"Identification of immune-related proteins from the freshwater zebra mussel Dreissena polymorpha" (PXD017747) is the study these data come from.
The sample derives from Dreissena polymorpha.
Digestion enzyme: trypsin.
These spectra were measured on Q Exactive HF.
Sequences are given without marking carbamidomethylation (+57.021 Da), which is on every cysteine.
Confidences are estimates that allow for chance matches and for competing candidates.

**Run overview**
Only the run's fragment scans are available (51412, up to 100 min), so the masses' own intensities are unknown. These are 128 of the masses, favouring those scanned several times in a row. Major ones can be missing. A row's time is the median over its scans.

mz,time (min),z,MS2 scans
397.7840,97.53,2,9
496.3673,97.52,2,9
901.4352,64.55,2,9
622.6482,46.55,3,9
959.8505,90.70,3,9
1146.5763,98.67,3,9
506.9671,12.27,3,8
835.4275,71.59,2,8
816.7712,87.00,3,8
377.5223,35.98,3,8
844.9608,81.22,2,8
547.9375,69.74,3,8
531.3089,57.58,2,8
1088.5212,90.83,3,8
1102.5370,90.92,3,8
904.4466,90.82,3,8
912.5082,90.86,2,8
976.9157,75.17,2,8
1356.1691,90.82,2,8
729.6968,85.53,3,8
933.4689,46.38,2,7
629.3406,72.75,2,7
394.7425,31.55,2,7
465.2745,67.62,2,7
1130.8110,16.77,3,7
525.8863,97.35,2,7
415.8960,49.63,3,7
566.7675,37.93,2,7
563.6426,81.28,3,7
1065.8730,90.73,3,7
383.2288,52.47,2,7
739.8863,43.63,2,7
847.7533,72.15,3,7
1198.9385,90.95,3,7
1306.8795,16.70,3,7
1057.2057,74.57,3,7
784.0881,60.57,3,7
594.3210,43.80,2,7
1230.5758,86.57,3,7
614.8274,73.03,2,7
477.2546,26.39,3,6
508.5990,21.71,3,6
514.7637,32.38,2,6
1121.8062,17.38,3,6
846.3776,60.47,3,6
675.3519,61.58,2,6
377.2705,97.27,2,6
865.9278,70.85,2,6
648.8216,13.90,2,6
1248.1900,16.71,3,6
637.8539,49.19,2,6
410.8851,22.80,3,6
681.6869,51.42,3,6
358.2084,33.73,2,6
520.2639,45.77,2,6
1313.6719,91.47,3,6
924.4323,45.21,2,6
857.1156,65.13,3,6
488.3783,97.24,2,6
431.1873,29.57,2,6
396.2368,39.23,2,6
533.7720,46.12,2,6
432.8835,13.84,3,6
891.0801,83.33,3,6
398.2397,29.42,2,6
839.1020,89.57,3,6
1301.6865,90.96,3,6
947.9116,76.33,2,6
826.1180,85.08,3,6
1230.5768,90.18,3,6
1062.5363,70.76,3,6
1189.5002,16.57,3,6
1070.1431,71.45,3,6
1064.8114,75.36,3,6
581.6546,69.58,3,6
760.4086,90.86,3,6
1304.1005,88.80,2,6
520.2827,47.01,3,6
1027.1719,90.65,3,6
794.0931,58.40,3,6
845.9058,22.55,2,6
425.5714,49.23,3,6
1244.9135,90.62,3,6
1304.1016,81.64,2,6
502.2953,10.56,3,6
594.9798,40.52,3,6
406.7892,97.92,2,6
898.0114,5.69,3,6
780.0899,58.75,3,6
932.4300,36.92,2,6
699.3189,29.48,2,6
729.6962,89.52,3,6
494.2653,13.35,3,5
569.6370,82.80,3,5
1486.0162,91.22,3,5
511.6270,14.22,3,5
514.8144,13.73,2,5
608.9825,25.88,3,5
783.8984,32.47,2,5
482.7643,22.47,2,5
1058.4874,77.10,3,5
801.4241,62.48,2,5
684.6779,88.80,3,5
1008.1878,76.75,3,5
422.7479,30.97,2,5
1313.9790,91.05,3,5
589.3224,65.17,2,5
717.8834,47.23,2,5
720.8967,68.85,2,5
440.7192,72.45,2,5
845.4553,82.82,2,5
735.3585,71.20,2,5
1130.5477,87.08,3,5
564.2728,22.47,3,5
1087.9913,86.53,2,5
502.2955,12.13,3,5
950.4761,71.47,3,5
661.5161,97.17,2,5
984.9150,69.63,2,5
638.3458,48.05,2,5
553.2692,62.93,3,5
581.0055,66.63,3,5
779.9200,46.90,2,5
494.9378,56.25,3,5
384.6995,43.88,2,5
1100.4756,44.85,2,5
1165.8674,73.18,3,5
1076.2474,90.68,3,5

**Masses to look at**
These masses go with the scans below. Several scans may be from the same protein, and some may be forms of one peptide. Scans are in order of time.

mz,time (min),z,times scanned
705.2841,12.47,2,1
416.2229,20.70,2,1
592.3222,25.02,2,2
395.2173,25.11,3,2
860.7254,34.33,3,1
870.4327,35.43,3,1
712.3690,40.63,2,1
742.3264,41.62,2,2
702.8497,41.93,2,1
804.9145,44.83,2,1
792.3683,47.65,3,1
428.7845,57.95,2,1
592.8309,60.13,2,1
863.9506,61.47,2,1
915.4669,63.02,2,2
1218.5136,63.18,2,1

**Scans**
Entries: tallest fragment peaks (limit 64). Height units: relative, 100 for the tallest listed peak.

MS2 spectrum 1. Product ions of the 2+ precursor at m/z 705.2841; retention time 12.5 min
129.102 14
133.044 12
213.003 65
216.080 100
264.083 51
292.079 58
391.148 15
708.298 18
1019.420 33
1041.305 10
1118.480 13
Peptide call: CMVSSHCGTNEK (good, 90%)
From: Uncharacterized protein (DPMN_108061, A0A9D4K816)
Annotated peaks:
708.298,y6
1019.420,y9
1118.480,y10
292.079,b2
391.148,b3
129.102,y1-H2O
133.044,a1
264.083,a2

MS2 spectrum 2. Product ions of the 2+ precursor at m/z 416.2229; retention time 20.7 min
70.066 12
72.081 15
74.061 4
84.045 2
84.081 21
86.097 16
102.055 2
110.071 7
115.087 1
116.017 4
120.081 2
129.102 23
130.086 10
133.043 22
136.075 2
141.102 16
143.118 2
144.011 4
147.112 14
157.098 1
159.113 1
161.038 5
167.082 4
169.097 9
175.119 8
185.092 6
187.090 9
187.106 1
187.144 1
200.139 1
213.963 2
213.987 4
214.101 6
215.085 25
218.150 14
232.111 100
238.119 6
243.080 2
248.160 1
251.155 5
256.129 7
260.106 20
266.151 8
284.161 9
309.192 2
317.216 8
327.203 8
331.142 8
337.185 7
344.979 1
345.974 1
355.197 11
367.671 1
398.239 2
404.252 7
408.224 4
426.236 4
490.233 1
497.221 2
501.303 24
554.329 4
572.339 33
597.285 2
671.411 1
Peptide call: CVAPSVAK (firm, 99%)
From: Uncharacterized protein (DPMN_108061, A0A9D4K816)
Annotated peaks:
147.112,y1
218.150,y2
317.216,y3
404.252,y4
501.303,y5
251.155,y5 2+
572.339,y6
671.411,y7
260.106,b2
331.142,b3
129.102,y1-H2O
130.086,y1-NH3
200.139,y2-H2O
554.329,y6-H2O
327.203,y7-H2O 2+
497.221,b5-H2O
133.043,a1
232.111,a2
141.102,internal-AP-CO
157.098,internal-PS-CO
159.113,internal-SV-CO
167.082,internal-PS-H2O
169.097,internal-AP
185.092,internal-PS
187.106,internal-SV
238.119,internal-APS-H2O
256.129,internal-APS
266.151,internal-PSV-H2O
284.161,internal-PSV
355.197,internal-VAPS
70.066,imm. P
72.081,imm. V
84.081,imm. K-NH3

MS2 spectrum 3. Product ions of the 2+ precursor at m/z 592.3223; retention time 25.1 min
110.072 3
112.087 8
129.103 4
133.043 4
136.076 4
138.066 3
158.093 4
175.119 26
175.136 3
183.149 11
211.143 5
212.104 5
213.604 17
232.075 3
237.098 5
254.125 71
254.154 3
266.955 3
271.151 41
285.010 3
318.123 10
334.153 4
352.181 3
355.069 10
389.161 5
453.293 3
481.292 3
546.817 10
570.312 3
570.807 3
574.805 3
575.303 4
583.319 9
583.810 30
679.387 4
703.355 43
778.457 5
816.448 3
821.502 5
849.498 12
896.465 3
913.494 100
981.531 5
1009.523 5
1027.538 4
Peptide call: NRPLPTVACR (firm, 99%)
From: Uncharacterized protein (DPMN_108061, A0A9D4K816)
Annotated peaks:
175.119,y1
703.355,y6
352.181,y6 2+
816.448,y7
913.494,y8
271.151,b2
481.292,b4
679.387,b6
778.457,b7
849.498,b8
1009.523,b9
158.093,y1-NH3
318.123,y2-NH3
389.161,y3-NH3
896.465,y8-NH3
254.125,b2-NH3
453.293,a4
821.502,a8
981.531,a9
583.319,precursor-H2O 2+
583.810,precursor-NH3 2+
183.149,internal-PL-CO
211.143,internal-PL
232.075,internal-AC
112.087,imm. R-NH3
133.043,imm. C(cam)

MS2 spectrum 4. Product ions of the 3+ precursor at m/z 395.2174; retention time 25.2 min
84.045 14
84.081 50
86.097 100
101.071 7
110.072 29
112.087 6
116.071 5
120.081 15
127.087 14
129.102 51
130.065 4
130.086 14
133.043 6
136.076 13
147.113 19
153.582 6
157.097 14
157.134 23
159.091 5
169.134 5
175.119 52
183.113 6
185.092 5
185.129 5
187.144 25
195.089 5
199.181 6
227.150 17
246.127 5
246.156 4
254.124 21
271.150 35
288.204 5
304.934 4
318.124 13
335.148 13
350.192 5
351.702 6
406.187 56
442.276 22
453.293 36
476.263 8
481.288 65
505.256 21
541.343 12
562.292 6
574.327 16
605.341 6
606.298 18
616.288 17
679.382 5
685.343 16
The same neutral mass as scan 3, at another charge and at about the same time. Shared peaks include that scan's b2, b4, b6 and y1.
Peptide call: NRPLPTVACR (firm, 99%)
From: Uncharacterized protein (DPMN_108061, A0A9D4K816)
Annotated peaks:
175.119,y1
335.148,y2
406.187,y3
505.256,y4
606.298,y5
271.150,b2
481.288,b4
679.382,b6
318.124,y2-NH3
685.343,y6-H2O
254.124,b2-NH3
350.192,b3-H2O
453.293,a4
86.097,imm. L/I
112.087,imm. R-NH3
133.043,imm. C(cam)

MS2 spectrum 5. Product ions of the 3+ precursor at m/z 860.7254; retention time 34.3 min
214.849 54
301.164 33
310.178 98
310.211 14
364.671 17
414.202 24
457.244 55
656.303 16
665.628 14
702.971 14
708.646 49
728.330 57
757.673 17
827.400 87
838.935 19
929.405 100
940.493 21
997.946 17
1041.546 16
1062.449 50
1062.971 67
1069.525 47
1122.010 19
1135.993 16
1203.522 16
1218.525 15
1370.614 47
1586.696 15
Peptide call: SGRPNSEVLEEGDTDRDHEFYK (firm, 99%)
From: Actin-modulator (DPMN_118095, A0A9D4JQT0)
Annotated peaks:
310.178,y2
457.244,y3
301.164,b3
728.330,b7
364.671,b7 2+
827.400,b8
414.202,b8 2+
940.493,b9
1069.525,b10
1370.614,b13
1586.696,b15
929.405,b17 2+
997.946,b18 2+
1062.449,b19 2+
1135.993,b20 2+

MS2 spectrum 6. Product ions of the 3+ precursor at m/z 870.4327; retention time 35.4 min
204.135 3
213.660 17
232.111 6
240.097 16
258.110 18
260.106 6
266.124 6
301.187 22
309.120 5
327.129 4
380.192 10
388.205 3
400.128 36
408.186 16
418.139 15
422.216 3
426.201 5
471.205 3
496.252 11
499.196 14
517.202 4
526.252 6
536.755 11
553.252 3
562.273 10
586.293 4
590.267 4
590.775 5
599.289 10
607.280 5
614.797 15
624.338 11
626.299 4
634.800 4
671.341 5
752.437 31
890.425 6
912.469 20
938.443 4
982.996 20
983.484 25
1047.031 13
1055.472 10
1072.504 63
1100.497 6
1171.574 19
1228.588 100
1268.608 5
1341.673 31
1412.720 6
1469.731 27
Peptide call: EQCVKPVNNAGALGVCCPRPTPGK (firm, 99%)
From: Uncharacterized protein (DPMN_108061, A0A9D4K816)
Annotated peaks:
204.135,y2
301.187,y3
752.437,y7
912.469,y8
1072.504,y9
536.755,y9 2+
1171.574,y10
586.293,y10 2+
1228.588,y11
614.797,y11 2+
1341.673,y12
671.341,y12 2+
1412.720,y13
1469.731,y14
982.996,y19 2+
1047.031,y20 2+
258.110,b2
418.139,b3
517.202,b4
599.289,b11 2+
1268.608,b12
634.800,b12 2+
1055.472,y9-NH3
240.097,b2-H2O
400.128,b3-H2O
499.196,b4-H2O
938.443,b8-NH3
526.252,b9-H2O 2+
562.273,b10-NH3 2+
590.775,b11-NH3 2+
626.299,b12-NH3 2+
232.111,internal-CV-CO
260.106,internal-CV
496.252,internal-PVNNA

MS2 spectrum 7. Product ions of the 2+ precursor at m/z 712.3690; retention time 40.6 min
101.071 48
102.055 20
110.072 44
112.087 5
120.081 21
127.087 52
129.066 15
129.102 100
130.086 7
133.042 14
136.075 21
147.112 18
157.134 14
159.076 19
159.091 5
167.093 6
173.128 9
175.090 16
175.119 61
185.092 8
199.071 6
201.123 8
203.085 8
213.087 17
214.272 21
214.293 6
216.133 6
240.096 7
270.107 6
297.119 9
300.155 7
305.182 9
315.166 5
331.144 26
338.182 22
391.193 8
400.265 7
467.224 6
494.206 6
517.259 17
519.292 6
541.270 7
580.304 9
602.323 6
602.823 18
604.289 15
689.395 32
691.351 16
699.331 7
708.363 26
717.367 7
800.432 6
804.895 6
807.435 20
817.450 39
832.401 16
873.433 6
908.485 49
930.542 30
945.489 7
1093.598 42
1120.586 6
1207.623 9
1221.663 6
Peptide call: AMQYLQGLKSER (firm, 99%)
From: Actin-modulator (DPMN_118095, A0A9D4JQT0)
Annotated peaks:
175.119,y1
391.193,y3
519.292,y4
689.395,y6
817.450,y7
930.542,y8
1093.598,y9
1221.663,y10
203.085,b2
331.144,b3
494.206,b4
1120.586,b10
800.432,y7-NH3
602.323,y10-H2O 2+
602.823,y10-NH3 2+
175.090,a2
101.071,imm. Q
102.055,imm. E
112.087,imm. R-NH3
136.075,imm. Y

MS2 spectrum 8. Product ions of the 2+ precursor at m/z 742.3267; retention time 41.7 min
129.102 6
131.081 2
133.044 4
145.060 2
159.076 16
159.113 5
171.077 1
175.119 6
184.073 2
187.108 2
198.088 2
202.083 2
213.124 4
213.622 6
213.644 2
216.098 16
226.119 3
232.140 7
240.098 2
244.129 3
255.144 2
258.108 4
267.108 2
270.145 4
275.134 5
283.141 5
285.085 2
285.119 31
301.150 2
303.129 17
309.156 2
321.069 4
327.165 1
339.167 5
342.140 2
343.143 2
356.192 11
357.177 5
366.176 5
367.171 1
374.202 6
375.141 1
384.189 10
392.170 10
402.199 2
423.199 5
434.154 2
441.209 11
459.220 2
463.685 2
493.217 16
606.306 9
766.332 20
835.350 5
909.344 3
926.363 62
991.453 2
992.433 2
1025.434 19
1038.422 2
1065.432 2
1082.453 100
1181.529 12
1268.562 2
Peptide call: TGGSVGVCCLTCGR (firm, 99%)
From: Uncharacterized protein (DPMN_108061, A0A9D4K816)
Annotated peaks:
175.119,y1
232.140,y2
392.170,y3
493.217,y4
606.306,y5
766.332,y6
926.363,y7
463.685,y7 2+
1025.434,y8
1082.453,y9
1181.529,y10
1268.562,y11
159.076,b2
216.098,b3
303.129,b4
402.199,b5
459.220,b6
375.141,y3-NH3
909.344,y7-NH3
1065.432,y9-NH3
198.088,b3-H2O
285.119,b4-H2O
384.189,b5-H2O
441.209,b6-H2O
131.081,a2
275.134,a4
374.202,a5
145.060,internal-GS
159.113,internal-SV-CO
184.073,internal-GGS-H2O
187.108,internal-SV
202.083,internal-GGS
226.119,internal-GSV-H2O
244.129,internal-GSV
301.150,internal-GGSV
321.069,internal-CC
434.154,internal-CCL
133.044,imm. C(cam)

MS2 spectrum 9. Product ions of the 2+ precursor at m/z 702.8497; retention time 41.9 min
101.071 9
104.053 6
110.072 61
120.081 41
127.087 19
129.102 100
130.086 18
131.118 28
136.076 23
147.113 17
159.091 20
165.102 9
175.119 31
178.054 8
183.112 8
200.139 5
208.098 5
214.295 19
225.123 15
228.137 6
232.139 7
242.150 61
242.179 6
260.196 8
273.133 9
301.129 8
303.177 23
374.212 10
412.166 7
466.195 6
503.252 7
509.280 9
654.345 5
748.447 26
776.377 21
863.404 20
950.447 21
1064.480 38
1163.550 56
Peptide call: IQVNSSCLEAAGR (firm, 99%)
From: Proteasome activator Blm10 middle HEAT repeats region domain-containing protein (DPMN_099428, A0A9D4LFK4)
Annotated peaks:
175.119,y1
232.139,y2
303.177,y3
374.212,y4
776.377,y7
863.404,y8
1064.480,y10
1163.550,y11
242.150,b2
225.123,b2-NH3
101.071,imm. Q

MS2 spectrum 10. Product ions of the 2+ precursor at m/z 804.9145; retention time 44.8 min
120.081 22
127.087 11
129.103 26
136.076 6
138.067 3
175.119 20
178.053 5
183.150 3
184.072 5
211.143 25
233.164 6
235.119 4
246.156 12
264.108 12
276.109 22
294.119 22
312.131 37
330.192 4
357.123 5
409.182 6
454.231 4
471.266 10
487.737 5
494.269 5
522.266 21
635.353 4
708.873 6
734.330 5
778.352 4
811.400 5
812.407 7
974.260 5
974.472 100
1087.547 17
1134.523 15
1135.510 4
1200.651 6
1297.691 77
Peptide call: SSHPLIPVSCVAEGR (good, 90%)
From: Actin-modulator (DPMN_118095, A0A9D4JQT0)
Annotated peaks:
175.119,y1
778.352,y7
974.472,y9
487.737,y9 2+
1087.547,y10
1200.651,y11
1297.691,y12
312.131,b3
409.182,b4
522.266,b5
635.353,b6
708.873,y13-H2O 2+
294.119,b3-H2O
494.269,a5
183.150,internal-PL-CO
211.143,internal-PL
235.119,internal-HP

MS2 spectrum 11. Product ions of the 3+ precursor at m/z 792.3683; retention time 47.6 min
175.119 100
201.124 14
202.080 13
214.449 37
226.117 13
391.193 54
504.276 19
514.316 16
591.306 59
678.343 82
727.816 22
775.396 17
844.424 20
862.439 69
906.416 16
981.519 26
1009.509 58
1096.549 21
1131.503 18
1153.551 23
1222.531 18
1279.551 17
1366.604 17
Peptide call: RPFLSSSSFSGSDNNNSSLTDR (firm, 99%)
From: Protein phosphatase 1 regulatory subunit 12B (DPMN_180889, A0A9D4DCT4)
Annotated peaks:
175.119,y1
391.193,y3
504.276,y4
591.306,y5
678.343,y6
906.416,y8
1222.531,y11
1279.551,y12
1366.604,y13
514.316,b4
775.396,b7
862.439,b8
1009.509,b9
1096.549,b10
1153.551,b11
844.424,b8-H2O
981.519,a9
201.124,internal-LS
202.080,internal-NS

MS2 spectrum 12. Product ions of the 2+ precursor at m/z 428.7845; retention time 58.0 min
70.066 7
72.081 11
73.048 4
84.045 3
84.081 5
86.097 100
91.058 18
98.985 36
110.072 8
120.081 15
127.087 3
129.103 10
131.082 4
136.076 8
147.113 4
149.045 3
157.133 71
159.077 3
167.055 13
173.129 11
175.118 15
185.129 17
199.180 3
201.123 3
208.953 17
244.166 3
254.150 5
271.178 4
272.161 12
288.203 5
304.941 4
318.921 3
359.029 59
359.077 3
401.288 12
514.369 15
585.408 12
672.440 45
Peptide call: ALSAIILR (firm, 99%)
From: EF-hand domain-containing protein (DPMN_074428, A0A9D3YEZ6)
Annotated peaks:
175.118,y1
288.203,y2
401.288,y3
514.369,y4
585.408,y5
672.440,y6
185.129,b2
272.161,b3
271.178,y2-NH3
254.150,b3-H2O
157.133,a2
244.166,a3
131.082,internal-SA-CO
159.077,internal-SA
173.129,internal-LS-CO
201.123,internal-LS
86.097,imm. L/I

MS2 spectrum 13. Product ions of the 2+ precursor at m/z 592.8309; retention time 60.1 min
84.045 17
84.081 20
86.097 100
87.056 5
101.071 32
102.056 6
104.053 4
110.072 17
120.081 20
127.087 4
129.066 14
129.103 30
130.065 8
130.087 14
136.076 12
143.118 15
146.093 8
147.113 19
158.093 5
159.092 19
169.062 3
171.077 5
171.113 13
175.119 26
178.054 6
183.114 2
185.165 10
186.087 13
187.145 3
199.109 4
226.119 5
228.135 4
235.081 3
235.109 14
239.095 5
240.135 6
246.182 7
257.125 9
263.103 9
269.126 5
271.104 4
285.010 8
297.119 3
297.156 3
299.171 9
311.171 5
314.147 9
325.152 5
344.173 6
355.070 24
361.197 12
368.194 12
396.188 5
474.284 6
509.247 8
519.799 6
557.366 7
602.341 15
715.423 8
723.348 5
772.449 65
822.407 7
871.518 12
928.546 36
Peptide call: AGQGVGIQIWR (firm, 99%)
From: Actin-modulator (DPMN_118095, A0A9D4JQT0)
Annotated peaks:
175.119,y1
361.197,y2
474.284,y3
602.341,y4
715.423,y5
772.449,y6
871.518,y7
928.546,y8
129.066,b2
257.125,b3
314.147,b4
158.093,y1-NH3
344.173,y2-NH3
297.119,b4-NH3
396.188,b5-NH3
101.071,a2
143.118,internal-GI-CO
171.113,internal-GI
186.087,internal-GQ
299.171,internal-GIQ
84.045,imm. Q-NH3
86.097,imm. L/I
159.092,imm. W

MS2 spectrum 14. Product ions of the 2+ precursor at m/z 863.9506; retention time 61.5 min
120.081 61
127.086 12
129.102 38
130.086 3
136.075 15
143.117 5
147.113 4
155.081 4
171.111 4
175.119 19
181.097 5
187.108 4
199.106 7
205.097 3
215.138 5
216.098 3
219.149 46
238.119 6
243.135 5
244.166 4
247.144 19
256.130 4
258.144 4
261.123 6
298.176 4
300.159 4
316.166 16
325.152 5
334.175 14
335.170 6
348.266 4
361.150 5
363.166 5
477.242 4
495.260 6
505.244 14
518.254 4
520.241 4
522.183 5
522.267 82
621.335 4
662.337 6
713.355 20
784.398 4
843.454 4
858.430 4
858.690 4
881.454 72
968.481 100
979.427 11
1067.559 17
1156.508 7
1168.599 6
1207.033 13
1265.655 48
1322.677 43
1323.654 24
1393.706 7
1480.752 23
Peptide call: FVSAGPTVSPYVPYSR (good, 90%)
From: Protein phosphatase 1 regulatory subunit 12B (DPMN_180889, A0A9D4DCT4)
Annotated peaks:
175.119,y1
522.267,y4
621.335,y5
784.398,y6
881.454,y7
968.481,y8
1067.559,y9
1168.599,y10
1265.655,y11
1322.677,y12
1393.706,y13
1480.752,y14
247.144,b2
334.175,b3
505.244,y4-NH3
316.166,b3-H2O
219.149,a2
127.086,internal-GP-CO
155.081,internal-GP
171.111,internal-PT-CO
181.097,internal-PT-H2O
187.108,internal-VS
199.106,internal-PT
216.098,internal-SAG
238.119,internal-GPT-H2O
256.130,internal-GPT
258.144,internal-VSA
261.123,internal-PY
298.176,internal-PTV
120.081,imm. F
136.075,imm. Y

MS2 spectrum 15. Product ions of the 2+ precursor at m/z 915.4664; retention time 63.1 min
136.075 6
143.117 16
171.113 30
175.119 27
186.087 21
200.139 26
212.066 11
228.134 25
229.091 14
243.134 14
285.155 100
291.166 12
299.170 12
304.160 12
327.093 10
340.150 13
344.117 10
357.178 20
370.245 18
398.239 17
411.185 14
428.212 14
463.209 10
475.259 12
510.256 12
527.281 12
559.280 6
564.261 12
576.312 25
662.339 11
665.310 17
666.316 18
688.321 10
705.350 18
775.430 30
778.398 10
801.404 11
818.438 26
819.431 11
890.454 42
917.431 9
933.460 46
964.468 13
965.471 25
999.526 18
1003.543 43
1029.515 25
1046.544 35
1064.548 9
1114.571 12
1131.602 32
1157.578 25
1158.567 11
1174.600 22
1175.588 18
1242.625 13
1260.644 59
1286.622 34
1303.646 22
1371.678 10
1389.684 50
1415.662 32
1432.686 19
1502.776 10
Peptide call: no reliable match

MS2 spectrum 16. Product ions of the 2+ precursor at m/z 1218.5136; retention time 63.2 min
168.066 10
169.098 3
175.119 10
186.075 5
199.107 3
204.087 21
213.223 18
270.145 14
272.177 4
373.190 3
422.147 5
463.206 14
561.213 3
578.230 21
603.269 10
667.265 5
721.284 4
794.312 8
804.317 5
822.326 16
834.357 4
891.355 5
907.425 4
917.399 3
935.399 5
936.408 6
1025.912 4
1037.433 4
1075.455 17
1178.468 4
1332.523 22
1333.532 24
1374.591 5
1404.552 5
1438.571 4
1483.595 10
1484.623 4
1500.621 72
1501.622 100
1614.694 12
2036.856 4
Peptide call: TPAMCGGFIPAPCPSPTDDCQR as its M+1 isotope (firm, 99%)
From: Uncharacterized protein (DPMN_108061, A0A9D4K816)
Annotated peaks:
175.119,y1
463.206,y3
578.230,y4
794.312,y6
891.355,y7
1075.455,y9
1332.523,y11
1500.621,y13
199.107,b2
270.145,b3
561.213,b5
822.326,b8
935.399,b9
1483.595,y13-NH3
804.317,b8-H2O
917.399,b9-H2O
169.098,internal-PA
422.147,internal-CGGF
936.408,b9 isotope
1333.532,y11 isotope
1501.622,y13 isotope

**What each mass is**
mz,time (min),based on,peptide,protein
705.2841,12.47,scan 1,CMVSSHCGTNEK,Uncharacterized protein (A0A9D4K816)
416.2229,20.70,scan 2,CVAPSVAK,Uncharacterized protein (A0A9D4K816)
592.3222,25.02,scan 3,NRPLPTVACR,Uncharacterized protein (A0A9D4K816)
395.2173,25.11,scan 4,NRPLPTVACR,Uncharacterized protein (A0A9D4K816)
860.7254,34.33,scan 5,SGRPNSEVLEEGDTDRDHEFYK,Actin-modulator (A0A9D4JQT0)
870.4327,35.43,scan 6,EQCVKPVNNAGALGVCCPRPTPGK,Uncharacterized protein (A0A9D4K816)
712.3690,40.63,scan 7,AMQYLQGLKSER,Actin-modulator (A0A9D4JQT0)
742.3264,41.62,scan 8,TGGSVGVCCLTCGR,Uncharacterized protein (A0A9D4K816)
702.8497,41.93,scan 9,IQVNSSCLEAAGR,Proteasome activator Blm10 middle HEAT repeats region domain-containing protein (A0A9D4LFK4)
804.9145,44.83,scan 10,SSHPLIPVSCVAEGR,Actin-modulator (A0A9D4JQT0)
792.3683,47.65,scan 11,RPFLSSSSFSGSDNNNSSLTDR,Protein phosphatase 1 regulatory subunit 12B (A0A9D4DCT4)
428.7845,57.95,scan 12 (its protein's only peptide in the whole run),ALSAIILR,EF-hand domain-containing protein (A0A9D3YEZ6) (rests on one peptide)
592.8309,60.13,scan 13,AGQGVGIQIWR,Actin-modulator (A0A9D4JQT0)
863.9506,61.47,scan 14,FVSAGPTVSPYVPYSR,Protein phosphatase 1 regulatory subunit 12B (A0A9D4DCT4)
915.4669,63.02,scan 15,unlabelled,-
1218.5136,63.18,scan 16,TPAMCGGFIPAPCPSPTDDCQR as its M+1 isotope,Uncharacterized protein (A0A9D4K816)

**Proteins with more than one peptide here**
- Scans 1, 2, 3, 4, 6, 8 and 16: 6 peptides of Uncharacterized protein (DPMN_108061, A0A9D4K816). These scans cover residues 34-45, 223-254 and 258-303 of its 334 residues.
- Scans 5, 7, 10 and 13: 4 peptides of Actin-modulator (DPMN_118095, A0A9D4JQT0). These scans cover residues 42-52, 220-253 and 341-355 of its 367 residues.
- Scans 11 and 14: 2 peptides of Protein phosphatase 1 regulatory subunit 12B (DPMN_180889, A0A9D4DCT4). These scans cover residues 636-657 and 670-685 of its 1030 residues.